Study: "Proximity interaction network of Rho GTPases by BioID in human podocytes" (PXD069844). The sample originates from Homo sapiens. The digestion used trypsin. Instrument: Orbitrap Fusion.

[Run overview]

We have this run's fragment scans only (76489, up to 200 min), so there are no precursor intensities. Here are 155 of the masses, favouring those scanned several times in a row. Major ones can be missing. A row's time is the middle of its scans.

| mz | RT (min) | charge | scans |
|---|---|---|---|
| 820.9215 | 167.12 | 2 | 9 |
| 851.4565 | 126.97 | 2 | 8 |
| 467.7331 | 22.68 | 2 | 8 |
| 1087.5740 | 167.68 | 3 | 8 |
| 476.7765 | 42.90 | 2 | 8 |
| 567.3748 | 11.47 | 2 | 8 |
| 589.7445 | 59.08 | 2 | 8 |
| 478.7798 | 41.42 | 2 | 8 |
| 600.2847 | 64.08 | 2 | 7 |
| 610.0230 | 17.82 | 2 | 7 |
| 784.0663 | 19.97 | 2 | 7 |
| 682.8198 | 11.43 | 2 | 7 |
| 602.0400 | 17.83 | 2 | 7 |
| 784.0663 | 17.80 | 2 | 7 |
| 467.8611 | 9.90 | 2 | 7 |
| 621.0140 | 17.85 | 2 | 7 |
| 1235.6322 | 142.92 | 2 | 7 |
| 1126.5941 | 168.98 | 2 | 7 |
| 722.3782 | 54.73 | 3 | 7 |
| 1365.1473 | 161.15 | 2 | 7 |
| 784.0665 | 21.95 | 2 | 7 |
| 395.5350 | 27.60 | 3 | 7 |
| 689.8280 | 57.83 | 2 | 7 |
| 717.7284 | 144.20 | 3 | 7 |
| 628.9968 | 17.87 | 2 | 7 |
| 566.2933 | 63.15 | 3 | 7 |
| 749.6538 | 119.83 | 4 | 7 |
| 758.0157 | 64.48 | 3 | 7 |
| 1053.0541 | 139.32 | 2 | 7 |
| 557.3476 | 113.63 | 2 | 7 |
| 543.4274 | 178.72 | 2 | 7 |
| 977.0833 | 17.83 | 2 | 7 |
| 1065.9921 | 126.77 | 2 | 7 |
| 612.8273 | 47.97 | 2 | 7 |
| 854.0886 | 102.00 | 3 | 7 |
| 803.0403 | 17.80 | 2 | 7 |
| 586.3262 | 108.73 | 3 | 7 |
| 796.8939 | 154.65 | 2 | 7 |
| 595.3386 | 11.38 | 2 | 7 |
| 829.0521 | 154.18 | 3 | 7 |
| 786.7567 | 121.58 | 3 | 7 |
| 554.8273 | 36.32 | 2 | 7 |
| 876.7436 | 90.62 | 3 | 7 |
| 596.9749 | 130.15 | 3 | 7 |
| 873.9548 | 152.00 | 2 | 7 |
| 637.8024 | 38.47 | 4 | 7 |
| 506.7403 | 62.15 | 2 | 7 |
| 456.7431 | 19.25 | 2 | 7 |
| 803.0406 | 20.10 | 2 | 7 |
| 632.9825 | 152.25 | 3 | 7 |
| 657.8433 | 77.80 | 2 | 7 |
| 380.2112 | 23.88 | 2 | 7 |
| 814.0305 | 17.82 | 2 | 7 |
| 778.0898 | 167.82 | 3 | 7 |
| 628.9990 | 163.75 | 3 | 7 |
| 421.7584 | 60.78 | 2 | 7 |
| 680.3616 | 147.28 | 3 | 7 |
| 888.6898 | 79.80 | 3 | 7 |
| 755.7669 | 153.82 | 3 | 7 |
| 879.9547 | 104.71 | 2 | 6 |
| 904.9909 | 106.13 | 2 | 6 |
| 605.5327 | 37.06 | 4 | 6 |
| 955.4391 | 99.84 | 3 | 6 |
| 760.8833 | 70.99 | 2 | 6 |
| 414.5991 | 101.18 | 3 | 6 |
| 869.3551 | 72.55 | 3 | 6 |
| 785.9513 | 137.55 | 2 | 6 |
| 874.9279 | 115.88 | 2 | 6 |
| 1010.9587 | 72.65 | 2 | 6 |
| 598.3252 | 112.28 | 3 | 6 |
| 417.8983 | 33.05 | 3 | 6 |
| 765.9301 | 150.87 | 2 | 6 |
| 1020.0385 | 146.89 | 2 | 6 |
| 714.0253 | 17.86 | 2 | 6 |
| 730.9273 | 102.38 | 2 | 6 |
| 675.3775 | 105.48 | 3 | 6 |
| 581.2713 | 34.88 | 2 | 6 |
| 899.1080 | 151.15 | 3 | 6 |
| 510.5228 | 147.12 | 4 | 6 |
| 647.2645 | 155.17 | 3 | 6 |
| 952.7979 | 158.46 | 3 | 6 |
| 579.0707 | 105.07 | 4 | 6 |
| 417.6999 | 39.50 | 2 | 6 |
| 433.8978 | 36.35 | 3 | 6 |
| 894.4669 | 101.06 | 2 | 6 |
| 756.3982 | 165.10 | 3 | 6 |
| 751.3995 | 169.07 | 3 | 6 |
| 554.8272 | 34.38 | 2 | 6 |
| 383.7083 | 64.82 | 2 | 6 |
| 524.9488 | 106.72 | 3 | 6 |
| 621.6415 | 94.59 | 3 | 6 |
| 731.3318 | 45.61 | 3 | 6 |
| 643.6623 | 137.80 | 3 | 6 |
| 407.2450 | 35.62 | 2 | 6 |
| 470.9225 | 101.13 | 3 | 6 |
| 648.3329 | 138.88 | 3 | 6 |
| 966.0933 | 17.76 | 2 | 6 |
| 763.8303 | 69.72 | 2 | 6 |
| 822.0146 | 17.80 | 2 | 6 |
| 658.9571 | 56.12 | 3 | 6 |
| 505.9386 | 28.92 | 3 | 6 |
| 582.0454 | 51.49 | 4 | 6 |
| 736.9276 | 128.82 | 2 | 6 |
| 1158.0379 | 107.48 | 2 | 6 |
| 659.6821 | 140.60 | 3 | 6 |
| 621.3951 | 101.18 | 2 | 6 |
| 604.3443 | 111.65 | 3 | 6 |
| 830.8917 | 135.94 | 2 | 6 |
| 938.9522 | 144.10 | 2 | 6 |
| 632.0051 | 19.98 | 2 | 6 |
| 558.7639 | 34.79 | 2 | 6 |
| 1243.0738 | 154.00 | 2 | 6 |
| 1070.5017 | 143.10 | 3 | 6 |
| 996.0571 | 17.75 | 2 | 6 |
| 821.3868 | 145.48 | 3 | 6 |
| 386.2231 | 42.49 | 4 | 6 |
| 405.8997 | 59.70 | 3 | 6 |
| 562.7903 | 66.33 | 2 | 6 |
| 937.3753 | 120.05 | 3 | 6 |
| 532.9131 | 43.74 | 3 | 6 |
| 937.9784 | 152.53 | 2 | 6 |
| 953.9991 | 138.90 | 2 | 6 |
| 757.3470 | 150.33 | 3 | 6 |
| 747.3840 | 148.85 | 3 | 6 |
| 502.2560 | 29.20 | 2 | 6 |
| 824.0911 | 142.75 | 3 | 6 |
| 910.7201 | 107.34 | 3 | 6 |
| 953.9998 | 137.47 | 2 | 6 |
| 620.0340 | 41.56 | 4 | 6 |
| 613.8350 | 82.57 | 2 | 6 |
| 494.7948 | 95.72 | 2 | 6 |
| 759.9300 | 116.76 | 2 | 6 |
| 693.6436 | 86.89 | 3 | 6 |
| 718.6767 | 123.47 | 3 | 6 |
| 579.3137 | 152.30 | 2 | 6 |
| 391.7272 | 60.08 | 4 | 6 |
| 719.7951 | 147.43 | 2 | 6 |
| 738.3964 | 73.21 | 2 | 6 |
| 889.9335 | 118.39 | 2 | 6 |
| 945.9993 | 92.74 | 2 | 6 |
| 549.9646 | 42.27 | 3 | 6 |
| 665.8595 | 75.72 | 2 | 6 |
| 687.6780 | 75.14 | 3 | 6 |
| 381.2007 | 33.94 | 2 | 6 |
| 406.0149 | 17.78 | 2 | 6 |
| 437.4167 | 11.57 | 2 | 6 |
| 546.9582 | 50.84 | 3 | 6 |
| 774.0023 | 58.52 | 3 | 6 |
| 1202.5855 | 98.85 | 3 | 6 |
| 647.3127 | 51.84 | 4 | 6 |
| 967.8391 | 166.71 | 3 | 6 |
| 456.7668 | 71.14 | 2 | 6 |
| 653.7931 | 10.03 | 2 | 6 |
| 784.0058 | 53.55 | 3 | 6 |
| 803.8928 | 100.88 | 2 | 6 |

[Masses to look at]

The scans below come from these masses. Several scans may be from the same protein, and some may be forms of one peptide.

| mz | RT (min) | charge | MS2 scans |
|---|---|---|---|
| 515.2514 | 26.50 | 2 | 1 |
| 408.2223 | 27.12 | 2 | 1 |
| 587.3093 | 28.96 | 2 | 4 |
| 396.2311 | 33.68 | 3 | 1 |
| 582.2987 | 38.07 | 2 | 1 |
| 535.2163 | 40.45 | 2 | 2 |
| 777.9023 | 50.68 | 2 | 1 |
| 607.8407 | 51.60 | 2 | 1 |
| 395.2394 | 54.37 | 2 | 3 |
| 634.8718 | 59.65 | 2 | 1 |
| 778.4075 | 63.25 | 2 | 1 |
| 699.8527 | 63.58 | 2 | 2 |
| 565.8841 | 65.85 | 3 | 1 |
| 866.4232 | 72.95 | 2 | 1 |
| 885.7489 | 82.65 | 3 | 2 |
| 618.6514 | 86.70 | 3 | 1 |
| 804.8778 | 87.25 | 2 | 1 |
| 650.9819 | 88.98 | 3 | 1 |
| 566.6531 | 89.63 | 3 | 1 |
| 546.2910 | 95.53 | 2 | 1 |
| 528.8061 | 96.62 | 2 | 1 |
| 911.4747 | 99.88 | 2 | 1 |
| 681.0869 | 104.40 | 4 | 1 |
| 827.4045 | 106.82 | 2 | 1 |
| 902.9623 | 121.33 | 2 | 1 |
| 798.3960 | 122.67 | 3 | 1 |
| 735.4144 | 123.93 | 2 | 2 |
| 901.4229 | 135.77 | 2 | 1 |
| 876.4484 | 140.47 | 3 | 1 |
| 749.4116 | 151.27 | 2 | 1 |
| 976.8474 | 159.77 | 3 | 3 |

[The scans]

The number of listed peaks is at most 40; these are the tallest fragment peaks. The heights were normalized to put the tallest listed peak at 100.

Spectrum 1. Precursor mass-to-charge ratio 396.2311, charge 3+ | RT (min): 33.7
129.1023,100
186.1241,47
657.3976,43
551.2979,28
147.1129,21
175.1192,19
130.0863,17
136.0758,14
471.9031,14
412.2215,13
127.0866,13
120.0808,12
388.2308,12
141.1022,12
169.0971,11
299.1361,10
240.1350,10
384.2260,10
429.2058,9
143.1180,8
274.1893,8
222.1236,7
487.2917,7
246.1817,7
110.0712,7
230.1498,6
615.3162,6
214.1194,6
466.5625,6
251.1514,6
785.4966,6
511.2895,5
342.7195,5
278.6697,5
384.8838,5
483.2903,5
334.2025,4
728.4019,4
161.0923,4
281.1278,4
Possible sequences: {"NVSTKPSNIVK": "99%"}
Protein: E3 ubiquitin-protein ligase RBBP6 (RBBP6, Q7Z6E9)
What each peak is: 129.10 y1-H2O, 130.09 y1-NH3, 147.11 y1, 186.12 a2, 214.12 b2, 246.18 y2, 281.13 int(PSN-H2O), 299.14 int(PSN), 412.22 int(PSNI), 487.29 y9^2+, 511.29 int(PSNIV), 657.40 y6, 785.50 y7

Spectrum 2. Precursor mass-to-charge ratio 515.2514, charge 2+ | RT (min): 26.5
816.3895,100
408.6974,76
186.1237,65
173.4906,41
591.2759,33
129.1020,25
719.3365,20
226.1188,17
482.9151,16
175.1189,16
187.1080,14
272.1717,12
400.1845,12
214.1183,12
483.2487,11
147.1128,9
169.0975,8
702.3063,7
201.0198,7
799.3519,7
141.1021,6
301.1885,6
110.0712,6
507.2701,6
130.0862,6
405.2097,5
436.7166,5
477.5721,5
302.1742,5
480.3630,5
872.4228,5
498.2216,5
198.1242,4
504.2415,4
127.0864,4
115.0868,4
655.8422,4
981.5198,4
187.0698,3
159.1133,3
Possible sequences: {"NVPQGETER": "99%"}
Protein: E3 ubiquitin-protein ligase RBBP6 (RBBP6, Q7Z6E9)
What each peak is: 175.12 y1, 186.12 a2, 198.12 int(PQ-CO), 214.12 b2, 226.12 int(PQ), 400.18 y7-NH3^2+, 405.21 y3, 408.70 y7^2+, 591.28 y5, 702.31 y6-NH3, 719.34 y6, 799.35 y7-NH3, 816.39 y7

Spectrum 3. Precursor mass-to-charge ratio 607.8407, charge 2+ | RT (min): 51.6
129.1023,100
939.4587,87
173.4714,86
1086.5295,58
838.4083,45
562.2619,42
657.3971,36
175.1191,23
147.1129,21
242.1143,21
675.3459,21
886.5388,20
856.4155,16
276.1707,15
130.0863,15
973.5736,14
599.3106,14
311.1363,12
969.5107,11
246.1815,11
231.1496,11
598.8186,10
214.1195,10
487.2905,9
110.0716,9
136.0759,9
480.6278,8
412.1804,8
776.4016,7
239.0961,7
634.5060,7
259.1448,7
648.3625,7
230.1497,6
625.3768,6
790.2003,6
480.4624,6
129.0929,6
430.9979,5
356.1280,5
Relative to scan 1, the neutral mass is about 28.00 Da heavier. Recurring here: scan 1's y1, y2, y6 and y9^2+. Shifted by that mass: that scan's b2 to 242.11.
Possible sequences: {"[+27.9949]-NVSTKPSNIVK": "85%", "another sequence or form": "15%"}
Protein: E3 ubiquitin-protein ligase RBBP6 (RBBP6, Q7Z6E9)
What each peak is: 129.10 y1-H2O, 130.09 y1-NH3, 147.11 y1, 214.12 a2, 242.11 b2, 246.18 y2, 311.14 b3-H2O, 412.18 b4-H2O, 487.29 y9^2+, 657.40 y6, 838.41 b8-H2O, 856.42 b8, 886.54 y8, 969.51 b9, 973.57 y9

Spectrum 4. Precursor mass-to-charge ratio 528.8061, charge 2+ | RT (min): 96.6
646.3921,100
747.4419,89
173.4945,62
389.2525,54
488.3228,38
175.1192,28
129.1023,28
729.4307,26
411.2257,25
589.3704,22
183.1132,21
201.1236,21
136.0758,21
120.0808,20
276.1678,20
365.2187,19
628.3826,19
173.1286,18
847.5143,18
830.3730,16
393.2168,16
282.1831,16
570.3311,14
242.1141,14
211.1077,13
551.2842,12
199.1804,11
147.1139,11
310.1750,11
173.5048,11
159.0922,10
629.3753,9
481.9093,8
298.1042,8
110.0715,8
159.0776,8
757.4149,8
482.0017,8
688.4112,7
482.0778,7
Possible sequences: {"[-17.0265]-QVVTGTVLTR": "99%"}
Protein: Protein ELYS (AHCTF1, Q8WYP5)
What each peak is: 159.08 int(TG), 173.13 int(VT-CO), 175.12 y1, 183.11 a2, 201.12 int(VT), 211.11 b2, 276.17 y2, 282.18 a3, 310.18 b3, 365.22 y7-H2O^2+, 389.25 y3, 393.22 b4-H2O, 411.23 b4, 488.32 y4, 551.28 b6-H2O, 589.37 y5, 628.38 y6-H2O, 646.39 y6, 729.43 y7-H2O, 747.44 y7

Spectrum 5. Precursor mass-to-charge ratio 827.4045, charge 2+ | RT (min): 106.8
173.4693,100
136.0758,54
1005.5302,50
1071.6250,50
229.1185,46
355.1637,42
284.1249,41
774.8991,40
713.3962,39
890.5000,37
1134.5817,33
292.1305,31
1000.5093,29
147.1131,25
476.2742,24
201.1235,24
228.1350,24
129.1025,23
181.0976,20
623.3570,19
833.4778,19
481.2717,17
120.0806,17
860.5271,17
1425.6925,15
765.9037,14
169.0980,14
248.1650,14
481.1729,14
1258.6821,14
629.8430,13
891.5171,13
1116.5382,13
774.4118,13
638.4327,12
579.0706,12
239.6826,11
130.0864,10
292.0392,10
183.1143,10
Possible sequences: {"VEYQEN[+0.9840]GPLFSELK": "99%"}
Protein: Serine/threonine-protein kinase VRK2 (VRK2, Q86Y07)
What each peak is: 120.08 imm(F), 129.10 y1-H2O, 130.09 y1-NH3, 136.08 imm(Y), 147.11 y1, 201.12 a2, 229.12 b2, 476.27 y4, 833.48 y7, 890.50 y8, 1005.53 y9, 1425.69 y12

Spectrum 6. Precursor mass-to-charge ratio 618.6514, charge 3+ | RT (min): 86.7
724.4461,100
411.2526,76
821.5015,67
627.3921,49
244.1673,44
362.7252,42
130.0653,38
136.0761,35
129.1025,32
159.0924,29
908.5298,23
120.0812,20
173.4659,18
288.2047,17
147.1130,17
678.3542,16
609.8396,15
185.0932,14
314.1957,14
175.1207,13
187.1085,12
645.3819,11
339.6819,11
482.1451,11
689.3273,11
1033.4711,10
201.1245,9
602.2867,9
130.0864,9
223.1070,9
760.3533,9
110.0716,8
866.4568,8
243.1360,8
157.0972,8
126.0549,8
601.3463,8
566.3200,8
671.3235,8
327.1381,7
Possible sequences: {"NTEKESAWSPPPIEIR": "99%"}
Protein: Protein ELYS (AHCTF1, Q8WYP5)
What each peak is: 157.10 int(SP-CO), 159.09 imm(W), 175.12 y1, 185.09 int(SP), 243.14 int(IE), 288.20 y2, 314.20 y5^2+, 327.14 b3-H2O, 362.73 y6^2+, 411.25 y7^2+, 602.29 b5, 627.39 y5, 689.33 b6, 724.45 y6, 760.35 b7, 821.50 y7, 908.53 y8, 1033.47 b9

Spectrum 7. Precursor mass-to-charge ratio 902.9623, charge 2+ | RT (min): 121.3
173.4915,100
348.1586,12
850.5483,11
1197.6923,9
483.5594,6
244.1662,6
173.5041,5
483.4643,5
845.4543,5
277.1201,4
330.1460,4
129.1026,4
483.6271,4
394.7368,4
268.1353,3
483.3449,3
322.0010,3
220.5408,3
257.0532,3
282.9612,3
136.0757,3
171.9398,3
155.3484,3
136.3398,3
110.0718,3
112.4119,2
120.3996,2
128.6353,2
Possible sequences: {"EFAVC[+58.0055]PSYPPIVTVPK": "90%"}
Protein: Myotubularin-related protein 9 (MTMR9, Q96QG7)
What each peak is: 129.10 y1-H2O, 136.08 imm(Y), 244.17 y2, 277.12 b2, 330.15 b3-H2O, 348.16 b3, 850.55 y8, 1197.69 y11

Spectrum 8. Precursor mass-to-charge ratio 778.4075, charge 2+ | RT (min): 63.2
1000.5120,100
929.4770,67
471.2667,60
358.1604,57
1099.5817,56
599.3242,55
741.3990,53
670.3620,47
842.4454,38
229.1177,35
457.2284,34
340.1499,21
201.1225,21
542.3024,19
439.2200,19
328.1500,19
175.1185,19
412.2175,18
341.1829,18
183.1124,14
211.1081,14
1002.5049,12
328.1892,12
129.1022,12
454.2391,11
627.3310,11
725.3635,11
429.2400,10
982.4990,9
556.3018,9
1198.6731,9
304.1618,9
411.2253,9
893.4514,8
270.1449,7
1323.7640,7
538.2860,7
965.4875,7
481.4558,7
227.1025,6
Possible sequences: {"EVEVVASTAAGAPAQR": "99%"}
Protein: KN motif and ankyrin repeat domain-containing protein 2 (KANK2, Q63ZY3)
What each peak is: 175.12 y1, 201.12 a2, 211.11 b2-H2O, 229.12 b2, 340.15 b3-H2O, 358.16 b3, 439.22 b4-H2O, 454.24 y4-NH3, 457.23 b4, 471.27 y4, 538.29 b5-H2O, 542.30 y5, 556.30 b5, 599.32 y6, 627.33 b6, 670.36 y7, 741.40 y8, 842.45 y9, 929.48 y10, 982.50 y11-H2O, 1000.51 y11, 1099.58 y12

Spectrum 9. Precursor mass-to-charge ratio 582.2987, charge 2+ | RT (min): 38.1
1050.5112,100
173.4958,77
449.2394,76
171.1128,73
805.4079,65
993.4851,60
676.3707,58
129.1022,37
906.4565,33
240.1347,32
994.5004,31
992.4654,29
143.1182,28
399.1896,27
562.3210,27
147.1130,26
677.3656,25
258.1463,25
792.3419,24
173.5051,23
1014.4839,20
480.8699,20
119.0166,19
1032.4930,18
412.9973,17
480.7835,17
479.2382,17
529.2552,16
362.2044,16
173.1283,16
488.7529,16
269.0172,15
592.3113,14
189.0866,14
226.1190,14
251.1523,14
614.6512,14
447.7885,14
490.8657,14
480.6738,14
Possible sequences: {"IGSTENISNTK": "99%"}
Protein: E3 ubiquitin-protein ligase RBBP6 (RBBP6, Q7Z6E9)
What each peak is: 129.10 y1-H2O, 143.12 a2, 147.11 y1, 171.11 b2, 189.09 int(ST), 240.13 b3-H2O, 258.15 b3, 362.20 y3, 449.24 y4, 562.32 y5, 676.37 y6, 805.41 y7, 906.46 y8, 993.49 y9, 1032.49 y10-H2O, 1050.51 y10

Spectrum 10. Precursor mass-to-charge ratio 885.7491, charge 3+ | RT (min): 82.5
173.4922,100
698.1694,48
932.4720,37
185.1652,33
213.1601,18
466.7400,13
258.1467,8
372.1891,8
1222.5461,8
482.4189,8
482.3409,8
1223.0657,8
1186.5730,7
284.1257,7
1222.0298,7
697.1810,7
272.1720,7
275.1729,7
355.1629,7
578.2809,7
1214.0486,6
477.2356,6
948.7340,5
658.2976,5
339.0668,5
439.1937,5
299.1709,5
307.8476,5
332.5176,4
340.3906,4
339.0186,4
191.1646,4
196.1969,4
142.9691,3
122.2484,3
Possible sequences: {"LVC[+58.0055]SGENDNHGQIANLPSAVTSDQK": "60%", "another sequence or form": "40%"}
Protein: Protein ELYS (AHCTF1, Q8WYP5), if the peptide is right
What each peak is: 185.17 a2, 213.16 b2, 258.15 y2-NH3, 275.17 y2, 299.17 int(GQI), 372.19 y3-H2O, 466.74 y9^2+, 477.24 y4, 578.28 y5, 932.47 y9

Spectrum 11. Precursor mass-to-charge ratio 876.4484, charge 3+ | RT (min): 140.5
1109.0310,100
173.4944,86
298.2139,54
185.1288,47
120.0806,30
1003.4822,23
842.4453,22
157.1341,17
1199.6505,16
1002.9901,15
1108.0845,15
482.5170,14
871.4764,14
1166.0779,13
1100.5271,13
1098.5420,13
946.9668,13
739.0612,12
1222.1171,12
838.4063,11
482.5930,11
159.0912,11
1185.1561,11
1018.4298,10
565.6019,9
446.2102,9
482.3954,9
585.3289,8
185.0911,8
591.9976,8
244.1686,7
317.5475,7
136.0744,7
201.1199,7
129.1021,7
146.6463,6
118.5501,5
Possible sequences: {"AILLPDLSEPNNEPLFSPASEVPR plus a sodium ion in place of a proton (+21.982 Da), site not determined": "40%", "another sequence or form": "60%"}
Protein: Protein ELYS (AHCTF1, Q8WYP5), if the peptide is right
What each peak is: 120.08 imm(F), 157.13 a2, 185.09 int(SP), 185.13 b2, 298.21 b3, 838.41 y15^2+, 842.45 y8, 1002.99 y18^2+, 1100.53 y20-NH3^2+, 1109.03 y20^2+, 1199.65 y11, 1222.12 y22^2+

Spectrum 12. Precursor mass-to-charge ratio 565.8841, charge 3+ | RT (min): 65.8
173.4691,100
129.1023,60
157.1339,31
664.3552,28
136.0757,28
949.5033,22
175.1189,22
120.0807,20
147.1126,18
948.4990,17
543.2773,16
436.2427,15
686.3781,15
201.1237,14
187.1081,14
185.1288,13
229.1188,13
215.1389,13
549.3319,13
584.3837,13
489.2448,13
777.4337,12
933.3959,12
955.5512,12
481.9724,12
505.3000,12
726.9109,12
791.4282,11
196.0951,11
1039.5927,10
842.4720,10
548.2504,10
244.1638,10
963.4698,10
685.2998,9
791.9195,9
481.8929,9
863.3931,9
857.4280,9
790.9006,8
Possible sequences: {"C[+58.0055]GFC[+58.0055]HVGEEENEAR": "60%", "another sequence or form": "40%"}
Protein: PHD finger protein 6 (PHF6, Q8IWS0), if the peptide is right
What each peak is: 120.08 imm(F), 175.12 y1, 489.24 y4, 933.40 y8

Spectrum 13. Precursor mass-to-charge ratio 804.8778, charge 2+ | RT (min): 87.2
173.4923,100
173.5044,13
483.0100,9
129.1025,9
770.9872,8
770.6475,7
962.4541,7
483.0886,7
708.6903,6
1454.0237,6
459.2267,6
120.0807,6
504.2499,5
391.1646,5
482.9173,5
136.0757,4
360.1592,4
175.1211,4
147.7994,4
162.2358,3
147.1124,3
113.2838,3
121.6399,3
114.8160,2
Possible sequences: no confident match

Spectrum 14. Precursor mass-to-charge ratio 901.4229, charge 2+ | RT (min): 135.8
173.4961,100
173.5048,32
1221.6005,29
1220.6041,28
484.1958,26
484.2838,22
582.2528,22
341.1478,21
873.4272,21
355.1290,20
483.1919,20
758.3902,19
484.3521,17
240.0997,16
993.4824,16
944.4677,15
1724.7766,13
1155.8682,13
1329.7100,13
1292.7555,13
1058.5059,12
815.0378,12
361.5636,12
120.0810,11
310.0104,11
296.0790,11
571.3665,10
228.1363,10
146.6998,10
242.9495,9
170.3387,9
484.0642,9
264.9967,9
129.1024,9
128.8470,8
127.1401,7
Possible sequences: {"[+27.9949]-NPDQVYLADYGLSYR": "40%", "another sequence or form": "60%"}
Protein: Serine/threonine-protein kinase VRK2 (VRK2, Q86Y07), if the peptide is right
What each peak is: 240.10 b2, 341.15 int(PDQ), 355.13 b3, 483.19 b4, 582.25 b5, 758.39 y6, 873.43 y7, 944.47 y8, 1220.60 y10, 1221.60 y10 13C

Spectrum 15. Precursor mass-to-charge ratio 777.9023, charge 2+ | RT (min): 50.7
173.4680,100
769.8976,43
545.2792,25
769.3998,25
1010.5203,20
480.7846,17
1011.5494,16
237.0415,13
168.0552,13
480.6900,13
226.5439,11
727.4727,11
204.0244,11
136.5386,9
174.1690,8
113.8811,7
Possible sequences: {"RGLGAPLTEDQQNR": "60%", "another sequence or form": "40%"}
Protein: TRIO and F-actin-binding protein (TRIOBP, Q9H2D6), if the peptide is right
What each peak is: 545.28 y4, 769.40 parent-NH3^2+, 769.90 parent-NH3^2+ 13C, 1010.52 b10

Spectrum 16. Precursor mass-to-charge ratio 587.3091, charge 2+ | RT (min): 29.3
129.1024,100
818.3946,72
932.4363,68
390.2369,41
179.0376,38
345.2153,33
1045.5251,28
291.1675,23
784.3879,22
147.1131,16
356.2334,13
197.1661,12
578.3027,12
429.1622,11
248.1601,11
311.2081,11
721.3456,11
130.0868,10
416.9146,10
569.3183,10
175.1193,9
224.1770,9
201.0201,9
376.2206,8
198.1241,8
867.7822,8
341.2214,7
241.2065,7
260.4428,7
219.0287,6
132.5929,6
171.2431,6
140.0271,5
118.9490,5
Possible sequences: {"KINPSEDVGSK": "99%"}
Protein: Protein ELYS (AHCTF1, Q8WYP5)
What each peak is: 129.10 y1-H2O, 130.09 y1-NH3, 147.11 y1, 224.18 b2-H2O, 291.17 y3, 356.23 b3, 390.24 y4, 429.16 int(PSED), 578.30 parent-H2O^2+, 721.35 y7, 784.39 b7, 818.39 y8, 932.44 y9, 1045.53 y10

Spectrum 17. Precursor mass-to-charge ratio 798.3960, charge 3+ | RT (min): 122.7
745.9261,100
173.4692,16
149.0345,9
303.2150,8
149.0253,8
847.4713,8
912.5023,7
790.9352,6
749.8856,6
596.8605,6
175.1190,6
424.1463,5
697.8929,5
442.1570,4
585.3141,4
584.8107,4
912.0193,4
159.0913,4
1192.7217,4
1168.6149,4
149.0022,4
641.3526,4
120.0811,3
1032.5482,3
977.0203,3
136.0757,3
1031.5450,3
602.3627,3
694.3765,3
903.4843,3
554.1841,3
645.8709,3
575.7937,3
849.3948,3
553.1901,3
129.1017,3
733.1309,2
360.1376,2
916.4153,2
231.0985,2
Possible sequences: {"[-17.0265]-QDNTEELWLLHSNIDAIDKR": "99%"}
Protein: Myotubularin-related protein 9 (MTMR9, Q96QG7)
What each peak is: 159.09 imm(W), 175.12 y1, 303.22 y2, 424.15 b4-H2O, 442.16 b4, 553.19 b5-H2O, 575.79 y10-H2O^2+, 584.81 y10^2+, 585.31 y10^2+ 13C, 602.36 y5, 641.35 y11^2+, 697.89 y12^2+, 790.94 y13^2+, 847.47 y14^2+, 903.48 y15-NH3^2+, 1031.55 y9, 1032.55 y9 13C, 1168.61 y10

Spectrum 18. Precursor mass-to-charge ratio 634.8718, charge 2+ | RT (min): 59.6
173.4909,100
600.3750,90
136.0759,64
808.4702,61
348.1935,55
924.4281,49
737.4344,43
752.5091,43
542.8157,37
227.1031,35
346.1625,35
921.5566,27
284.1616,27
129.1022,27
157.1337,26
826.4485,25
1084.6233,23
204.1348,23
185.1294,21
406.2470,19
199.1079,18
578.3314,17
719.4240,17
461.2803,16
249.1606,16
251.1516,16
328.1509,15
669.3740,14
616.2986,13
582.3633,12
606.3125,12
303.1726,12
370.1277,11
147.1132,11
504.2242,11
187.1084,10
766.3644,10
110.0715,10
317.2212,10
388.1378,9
Possible sequences: {"ILPHLYLGSQK": "95%"}
Protein: Dual specificity protein phosphatase 8 (DUSP8, Q13202)
What each peak is: 110.07 imm(H), 129.10 y1-H2O, 136.08 imm(Y), 147.11 y1, 348.19 y6^2+, 461.28 b4, 578.33 y10^2+, 719.42 b6-H2O, 737.43 b6, 808.47 y7

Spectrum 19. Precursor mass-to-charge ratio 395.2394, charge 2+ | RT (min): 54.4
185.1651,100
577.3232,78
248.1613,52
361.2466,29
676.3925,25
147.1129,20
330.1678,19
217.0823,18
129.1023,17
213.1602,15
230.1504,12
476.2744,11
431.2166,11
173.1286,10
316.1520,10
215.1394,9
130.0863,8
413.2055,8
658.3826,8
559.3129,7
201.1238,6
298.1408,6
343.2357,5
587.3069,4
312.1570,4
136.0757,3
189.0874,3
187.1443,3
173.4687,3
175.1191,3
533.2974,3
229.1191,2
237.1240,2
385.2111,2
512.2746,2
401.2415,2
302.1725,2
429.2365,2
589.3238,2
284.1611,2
Possible sequences: {"LVTDLTK": "95%"}
Protein: Albumin (ALB, P02769, Bos taurus), a common contaminant
What each peak is: 129.10 y1-H2O, 130.09 y1-NH3, 147.11 y1, 173.13 int(VT-CO), 185.17 a2, 187.14 int(LT-CO), 189.09 int(TD-CO), 201.12 int(VT), 213.16 b2, 215.14 int(LT), 217.08 int(TD), 229.12 int(DL), 230.15 y2-H2O, 248.16 y2, 298.14 int(VTD-H2O), 312.16 int(TDL-H2O), 316.15 int(VTD), 330.17 int(TDL), 343.24 y3-H2O, 361.25 y3, 401.24 a4, 429.24 b4, 431.22 int(TDLT), 476.27 y4, 559.31 y5-H2O, 577.32 y5, 658.38 y6-H2O, 676.39 y6

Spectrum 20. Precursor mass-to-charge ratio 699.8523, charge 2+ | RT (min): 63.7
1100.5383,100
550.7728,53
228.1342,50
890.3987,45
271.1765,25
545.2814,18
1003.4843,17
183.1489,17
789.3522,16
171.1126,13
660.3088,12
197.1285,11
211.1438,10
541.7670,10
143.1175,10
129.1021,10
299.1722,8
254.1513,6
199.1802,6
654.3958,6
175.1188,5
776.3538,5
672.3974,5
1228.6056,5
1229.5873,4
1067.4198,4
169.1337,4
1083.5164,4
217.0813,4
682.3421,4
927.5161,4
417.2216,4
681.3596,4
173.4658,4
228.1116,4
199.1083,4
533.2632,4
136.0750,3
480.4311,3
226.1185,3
Possible sequences: {"GLGAPLTEDQQNR": "99%"}
Protein: TRIO and F-actin-binding protein (TRIOBP, Q9H2D6)
What each peak is: 143.12 a2, 171.11 b2, 175.12 y1, 183.15 int(PL-CO), 211.14 int(PL), 226.12 int(GAP), 228.13 b3, 271.18 a4, 299.17 b4, 417.22 y3, 541.77 y9-H2O^2+, 545.28 y4, 550.77 y9^2+, 660.31 y5, 789.35 y6, 890.40 y7, 1003.48 y8, 1083.52 y9-NH3, 1100.54 y9, 1228.61 y11

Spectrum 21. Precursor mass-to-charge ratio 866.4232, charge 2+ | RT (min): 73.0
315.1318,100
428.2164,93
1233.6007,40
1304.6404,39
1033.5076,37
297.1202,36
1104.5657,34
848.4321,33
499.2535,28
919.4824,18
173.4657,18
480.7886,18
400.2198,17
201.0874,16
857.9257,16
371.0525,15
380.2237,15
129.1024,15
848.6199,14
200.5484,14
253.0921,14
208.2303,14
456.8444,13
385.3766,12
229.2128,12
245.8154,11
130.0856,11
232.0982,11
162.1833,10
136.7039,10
Possible sequences: {"[+27.9949]-TANLAEANASEEDKIK": "80%", "T[+27.9949]ANLAEANASEEDKIK": "5%", "another sequence or form": "15%"}
Protein: E3 ubiquitin-protein ligase RBBP6 (RBBP6, Q7Z6E9)
What each peak is for the leading candidate: 129.10 y1-H2O, 130.09 y1-NH3, 201.09 b2, 297.12 b3-H2O, 315.13 b3, 400.22 a4, 428.22 b4, 499.25 b5, 848.43 y7, 857.93 parent-NH3^2+, 919.48 y8, 1033.51 y9, 1104.57 y10, 1233.60 y11, 1304.64 y12

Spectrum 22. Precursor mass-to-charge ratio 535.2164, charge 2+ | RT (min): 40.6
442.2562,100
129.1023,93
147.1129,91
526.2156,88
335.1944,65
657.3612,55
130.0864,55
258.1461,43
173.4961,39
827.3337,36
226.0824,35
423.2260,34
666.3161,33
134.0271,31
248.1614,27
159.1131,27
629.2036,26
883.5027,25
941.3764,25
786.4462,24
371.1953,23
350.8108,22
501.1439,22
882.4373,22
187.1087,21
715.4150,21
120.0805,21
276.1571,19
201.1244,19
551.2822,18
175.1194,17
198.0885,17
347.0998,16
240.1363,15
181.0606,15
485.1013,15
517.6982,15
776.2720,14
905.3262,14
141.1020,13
Possible sequences: {"QNC[+58.0055]DQFEK": "99%"}
Protein: Albumin (ALB, P02769, Bos taurus), a common contaminant
What each peak is: 120.08 imm(F), 129.10 y1-H2O, 130.09 y1-NH3, 147.11 y1, 226.08 b2-NH3, 258.15 y2-H2O, 276.16 y2, 423.23 y3, 501.14 b4-H2O, 526.22 parent-H2O^2+, 551.28 y4, 629.20 b5-H2O, 666.32 y5, 776.27 b6-H2O, 827.33 y6, 905.33 b7-H2O, 941.38 y7

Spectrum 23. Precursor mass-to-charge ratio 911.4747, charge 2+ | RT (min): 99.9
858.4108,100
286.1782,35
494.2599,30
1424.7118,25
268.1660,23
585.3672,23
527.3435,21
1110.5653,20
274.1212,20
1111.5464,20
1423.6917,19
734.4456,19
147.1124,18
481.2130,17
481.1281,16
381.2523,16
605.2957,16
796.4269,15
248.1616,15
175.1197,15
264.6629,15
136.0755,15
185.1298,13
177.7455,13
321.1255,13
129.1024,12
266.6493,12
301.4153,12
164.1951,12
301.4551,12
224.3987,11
Possible sequences: {"AITIANQTNC[+58.0055]PLYITK": "90%"}
Protein: Dihydropyrimidinase-related protein 2 (DPYSL2, Q16555)
What each peak is: 129.10 y1-H2O, 136.08 imm(Y), 147.11 y1, 185.13 b2, 248.16 y2, 268.17 b3-H2O, 286.18 b3, 381.25 b4-H2O, 734.45 y6, 796.43 b8-NH3, 1110.57 y9, 1423.69 y12

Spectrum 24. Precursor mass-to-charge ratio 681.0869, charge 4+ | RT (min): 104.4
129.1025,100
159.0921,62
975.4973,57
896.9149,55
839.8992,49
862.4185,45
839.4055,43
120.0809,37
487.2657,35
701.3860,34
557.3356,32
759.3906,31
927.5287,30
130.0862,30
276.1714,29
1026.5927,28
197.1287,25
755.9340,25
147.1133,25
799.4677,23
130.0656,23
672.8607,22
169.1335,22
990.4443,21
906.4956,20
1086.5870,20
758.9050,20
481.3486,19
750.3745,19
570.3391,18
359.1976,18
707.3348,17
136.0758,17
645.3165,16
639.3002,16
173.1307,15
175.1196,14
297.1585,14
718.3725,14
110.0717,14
Possible sequences: {"FKPVIGTWDC[+58.0055]DTC[+58.0055]LVQNKPEAIK": "90%"}
Protein: Nuclear pore complex protein Nup153 (NUP153, P49790)
What each peak is: 120.08 imm(F), 129.10 y1-H2O, 130.09 y1-NH3, 147.11 y1, 159.09 imm(W), 169.13 int(PV-CO), 197.13 int(PV), 276.17 b2, 557.34 y5, 570.34 y10^2+, 701.39 y12^2+, 750.37 y13-NH3^2+, 799.47 y7, 839.41 y14^2+, 896.91 y15^2+, 927.53 y8, 1026.59 y9

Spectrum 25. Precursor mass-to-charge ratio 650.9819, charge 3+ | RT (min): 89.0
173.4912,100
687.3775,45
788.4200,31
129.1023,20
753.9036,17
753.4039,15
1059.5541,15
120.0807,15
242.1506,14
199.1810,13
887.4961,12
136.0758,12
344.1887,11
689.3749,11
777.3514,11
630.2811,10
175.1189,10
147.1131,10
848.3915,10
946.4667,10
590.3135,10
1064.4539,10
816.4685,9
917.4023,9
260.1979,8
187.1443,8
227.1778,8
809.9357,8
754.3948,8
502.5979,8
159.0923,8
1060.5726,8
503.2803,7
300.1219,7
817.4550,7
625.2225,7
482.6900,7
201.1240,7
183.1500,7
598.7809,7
Possible sequences: {"DGDKDVFASEVTPSDLQK": "98%"}
Protein: Protein ELYS (AHCTF1, Q8WYP5)
What each peak is: 120.08 imm(F), 129.10 y1-H2O, 147.11 y1, 300.12 int(PSD), 344.19 y6^2+, 503.28 y4, 590.31 y5, 630.28 b6, 687.38 y6, 777.35 b7, 788.42 y7, 848.39 b8, 887.50 y8, 917.40 b9-H2O, 1064.45 b10

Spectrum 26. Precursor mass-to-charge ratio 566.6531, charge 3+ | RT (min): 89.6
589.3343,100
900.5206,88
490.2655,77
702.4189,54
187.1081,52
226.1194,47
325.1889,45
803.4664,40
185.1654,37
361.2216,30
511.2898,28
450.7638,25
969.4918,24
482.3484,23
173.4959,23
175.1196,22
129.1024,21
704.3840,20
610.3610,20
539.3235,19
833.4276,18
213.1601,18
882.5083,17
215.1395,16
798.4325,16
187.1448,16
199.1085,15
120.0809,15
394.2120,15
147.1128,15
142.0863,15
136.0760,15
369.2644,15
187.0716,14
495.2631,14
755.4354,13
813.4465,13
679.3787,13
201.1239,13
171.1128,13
Possible sequences: {"K[+58.0055]VPQVSTPTLVEVSR": "75%", "another sequence or form": "25%"}
Protein: Albumin (ALB, P02769, Bos taurus), a common contaminant, if the peptide is right
What each peak is: 171.11 int(TP-CO), 175.12 y1, 185.17 int(LV-CO), 187.11 int(VS), 187.14 int(TL-CO), 199.11 int(TP), 213.16 int(LV), 215.14 int(TL), 226.12 int(PQ), 325.19 int(VPQ), 361.22 y3, 450.76 y8^2+, 490.27 y4, 511.29 b4, 589.33 y5, 610.36 b5, 679.38 b6-H2O, 702.42 y6, 803.47 y7, 882.51 y8-H2O, 900.52 y8

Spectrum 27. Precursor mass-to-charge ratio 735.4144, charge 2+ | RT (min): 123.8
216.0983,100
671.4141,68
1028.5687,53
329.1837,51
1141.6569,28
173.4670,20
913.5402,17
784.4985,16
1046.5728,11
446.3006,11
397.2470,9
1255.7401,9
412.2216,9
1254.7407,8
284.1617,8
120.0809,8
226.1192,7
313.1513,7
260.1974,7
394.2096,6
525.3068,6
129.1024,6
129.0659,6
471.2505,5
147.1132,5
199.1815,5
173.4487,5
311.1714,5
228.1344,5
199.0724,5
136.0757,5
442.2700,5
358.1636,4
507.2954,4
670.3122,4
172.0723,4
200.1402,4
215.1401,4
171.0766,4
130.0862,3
Possible sequences: {"TNLLDELPQSVLK": "99%"}
Protein: Serine/threonine-protein kinase VRK2 (VRK2, Q86Y07)
What each peak is: 129.10 y1-H2O, 130.09 y1-NH3, 147.11 y1, 199.07 b2-NH3, 200.14 int(NL-CO), 216.10 b2, 226.12 int(PQ), 228.13 int(NL), 260.20 y2, 311.17 b3-H2O, 313.15 int(PQS), 329.18 b3, 358.16 int(LDE), 412.22 int(PQSV), 442.27 b4, 446.30 y4, 471.25 int(LLDE), 525.31 int(PQSVL), 671.41 y6, 784.50 y7, 913.54 y8, 1028.57 y9, 1141.66 y10, 1254.74 y11, 1255.74 y11 13C

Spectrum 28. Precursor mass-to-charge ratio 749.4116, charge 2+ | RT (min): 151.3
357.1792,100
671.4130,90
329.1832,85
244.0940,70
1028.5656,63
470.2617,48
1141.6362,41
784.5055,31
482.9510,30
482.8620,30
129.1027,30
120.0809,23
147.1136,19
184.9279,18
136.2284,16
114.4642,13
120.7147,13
Relative to scan 27, the neutral mass is about 27.99 Da heavier. The peaks in common include that scan's y1, y6, y7 and y9. Shifted by that mass: scan 27's b2 to 244.09, b3 to 357.18, b4 to 470.26.
Possible sequences: {"[+27.9949]-TNLLDELPQSVLK": "85%", "another sequence or form": "15%"}
Protein: Serine/threonine-protein kinase VRK2 (VRK2, Q86Y07)
What each peak is: 129.10 y1-H2O, 147.11 y1, 244.09 b2, 329.18 a3, 357.18 b3, 470.26 b4, 671.41 y6, 784.51 y7, 1028.57 y9

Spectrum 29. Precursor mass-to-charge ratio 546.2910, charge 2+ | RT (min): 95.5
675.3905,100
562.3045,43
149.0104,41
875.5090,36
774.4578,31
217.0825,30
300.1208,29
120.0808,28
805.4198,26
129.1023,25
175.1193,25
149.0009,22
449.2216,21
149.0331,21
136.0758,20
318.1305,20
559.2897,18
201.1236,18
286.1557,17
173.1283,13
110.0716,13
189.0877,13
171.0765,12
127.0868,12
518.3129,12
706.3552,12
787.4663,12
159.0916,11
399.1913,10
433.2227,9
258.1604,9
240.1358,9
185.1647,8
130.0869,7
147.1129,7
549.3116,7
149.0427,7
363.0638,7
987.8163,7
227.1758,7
Possible sequences: {"TDTVLILC[+58.0055]R": "99%"}
Protein: Calcyclin-binding protein (CACYBP, Q9HB71)
What each peak is: 173.13 int(TV-CO), 175.12 y1, 189.09 a2, 201.12 int(TV), 217.08 b2, 227.18 int(LI), 300.12 b3-H2O, 318.13 b3, 399.19 b4-H2O, 449.22 y3, 562.30 y4, 675.39 y5, 774.46 y6, 875.51 y7

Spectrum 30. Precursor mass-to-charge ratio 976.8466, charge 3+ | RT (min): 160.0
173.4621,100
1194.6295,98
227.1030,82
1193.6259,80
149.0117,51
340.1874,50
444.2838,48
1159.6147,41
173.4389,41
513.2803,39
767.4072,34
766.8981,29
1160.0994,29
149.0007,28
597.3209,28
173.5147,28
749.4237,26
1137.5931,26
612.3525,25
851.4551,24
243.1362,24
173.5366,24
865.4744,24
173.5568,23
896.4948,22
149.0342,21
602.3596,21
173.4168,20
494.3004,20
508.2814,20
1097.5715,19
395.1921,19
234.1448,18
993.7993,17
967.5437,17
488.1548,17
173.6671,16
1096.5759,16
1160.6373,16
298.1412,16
Possible sequences: {"IEEPSPIVYSLPAPELPEAFFGTPISK": "90%"}
Protein: Protein ELYS (AHCTF1, Q8WYP5)
What each peak is: 234.14 y2, 243.14 b2, 298.14 int(APE), 340.19 int(PEL), 444.28 y4, 494.30 int(PSPIV), 508.28 int(PAPEL), 597.32 y11^2+, 602.36 y6, 749.42 y7, 766.90 y14^2+, 865.47 b8, 896.49 y8, 967.54 y9, 1096.58 y10, 1097.57 b10-H2O, 1193.63 y11, 1194.63 y11 13C

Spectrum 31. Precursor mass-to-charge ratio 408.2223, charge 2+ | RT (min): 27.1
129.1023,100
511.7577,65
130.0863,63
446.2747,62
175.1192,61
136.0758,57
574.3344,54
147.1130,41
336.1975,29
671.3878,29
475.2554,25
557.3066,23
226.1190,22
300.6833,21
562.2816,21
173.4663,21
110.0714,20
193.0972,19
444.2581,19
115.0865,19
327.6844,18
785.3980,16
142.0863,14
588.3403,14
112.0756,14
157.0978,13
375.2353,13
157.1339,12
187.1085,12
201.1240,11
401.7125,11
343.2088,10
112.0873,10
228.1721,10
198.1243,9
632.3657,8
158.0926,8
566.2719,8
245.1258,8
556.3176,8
Possible sequences: {"GSPQAISR": "99%"}
Protein: Protein ELYS (AHCTF1, Q8WYP5)
What each peak is: 112.09 imm(R-NH3), 158.09 y1-NH3, 175.12 y1, 245.13 y2-NH3, 327.68 y6-NH3^2+, 336.20 y6^2+, 375.24 y3, 446.27 y4, 557.31 y5-NH3, 574.33 y5, 671.39 y6

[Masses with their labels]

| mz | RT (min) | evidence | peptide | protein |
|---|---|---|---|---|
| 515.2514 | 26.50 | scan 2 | NVPQGETER | RBBP6 |
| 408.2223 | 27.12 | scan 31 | GSPQAISR | AHCTF1 |
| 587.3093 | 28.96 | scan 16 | KINPSEDVGSK | AHCTF1 |
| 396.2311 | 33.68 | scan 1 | NVSTKPSNIVK | RBBP6 |
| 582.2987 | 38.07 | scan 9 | IGSTENISNTK | RBBP6 |
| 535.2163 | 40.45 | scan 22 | QNC[+58.0055]DQFEK | ALB of Bos taurus, a contaminant |
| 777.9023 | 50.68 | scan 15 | RGLGAPLTEDQQNR (uncertain) | TRIOBP, if the peptide is right |
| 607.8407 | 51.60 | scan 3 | [+27.9949]-NVSTKPSNIVK | RBBP6 |
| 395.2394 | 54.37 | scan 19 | LVTDLTK | ALB of Bos taurus, a contaminant |
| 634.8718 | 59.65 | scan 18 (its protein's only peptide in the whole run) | ILPHLYLGSQK | DUSP8 (rests on one peptide) |
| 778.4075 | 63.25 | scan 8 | EVEVVASTAAGAPAQR | KANK2 |
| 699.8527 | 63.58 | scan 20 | GLGAPLTEDQQNR | TRIOBP |
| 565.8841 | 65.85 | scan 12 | C[+58.0055]GFC[+58.0055]HVGEEENEAR (uncertain) | PHF6, if the peptide is right |
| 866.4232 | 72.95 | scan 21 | [+27.9949]-TANLAEANASEEDKIK (site uncertain) | RBBP6 |
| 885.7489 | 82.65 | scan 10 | LVC[+58.0055]SGENDNHGQIANLPSAVTSDQK (uncertain) | AHCTF1, if the peptide is right |
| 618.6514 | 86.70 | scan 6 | NTEKESAWSPPPIEIR | AHCTF1 |
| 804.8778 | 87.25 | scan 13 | unlabelled | - |
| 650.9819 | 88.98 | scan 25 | DGDKDVFASEVTPSDLQK | AHCTF1 |
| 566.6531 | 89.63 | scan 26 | K[+58.0055]VPQVSTPTLVEVSR (uncertain) | ALB of Bos taurus, a contaminant, if the peptide is right |
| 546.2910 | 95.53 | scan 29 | TDTVLILC[+58.0055]R | CACYBP |
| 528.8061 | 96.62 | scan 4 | [-17.0265]-QVVTGTVLTR | AHCTF1 |
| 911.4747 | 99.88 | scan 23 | AITIANQTNC[+58.0055]PLYITK | DPYSL2 |
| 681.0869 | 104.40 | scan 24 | FKPVIGTWDC[+58.0055]DTC[+58.0055]LVQNKPEAIK | NUP153 |
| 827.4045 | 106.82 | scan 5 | VEYQEN[+0.9840]GPLFSELK | VRK2 |
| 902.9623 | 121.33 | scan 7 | EFAVC[+58.0055]PSYPPIVTVPK | MTMR9 |
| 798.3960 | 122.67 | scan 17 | [-17.0265]-QDNTEELWLLHSNIDAIDKR | MTMR9 |
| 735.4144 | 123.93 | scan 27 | TNLLDELPQSVLK | VRK2 |
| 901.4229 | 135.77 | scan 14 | [+27.9949]-NPDQVYLADYGLSYR (only a guess) | VRK2, if the peptide is right |
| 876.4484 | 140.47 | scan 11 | AILLPDLSEPNNEPLFSPASEVPR plus a sodium ion in place of a proton (+21.982 Da), site not determined (only a guess) | AHCTF1, if the peptide is right |
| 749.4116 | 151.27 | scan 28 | [+27.9949]-TNLLDELPQSVLK | VRK2 |
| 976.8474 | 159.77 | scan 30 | IEEPSPIVYSLPAPELPEAFFGTPISK | AHCTF1 |

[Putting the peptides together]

- Scans 1, 2, 3, 9 and 21: 4 peptides of E3 ubiquitin-protein ligase RBBP6 (RBBP6, Q7Z6E9). These scans cover residues 117-132, 785-793, 1219-1229 and 1351-1361 of its 1792 residues.
- Scans 4, 6, 16, 25, 30 and 31: 6 peptides of Protein ELYS (AHCTF1, Q8WYP5). These scans cover residues 1042-1051, 1083-1109, 1159-1166, 1358-1375, 1979-1989 and 2204-2219 of its 2266 residues. Scans 10 and 11 may belong here too.
- Scans 5, 27 and 28: 2 peptides of Serine/threonine-protein kinase VRK2 (VRK2, Q86Y07). These scans cover residues 62-75 and 265-277 of its 508 residues. Scan 14 may belong here too.
- Scans 7 and 17: 2 peptides of Myotubularin-related protein 9 (MTMR9, Q96QG7). These scans cover residues 42-61 and 151-166 of its 549 residues.
- Scans 19 and 22: 2 peptides of Albumin (ALB, P02769, Bos taurus), a common contaminant. These scans cover residues 257-263 and 413-420 of its 607 residues. Scan 26 may belong here too.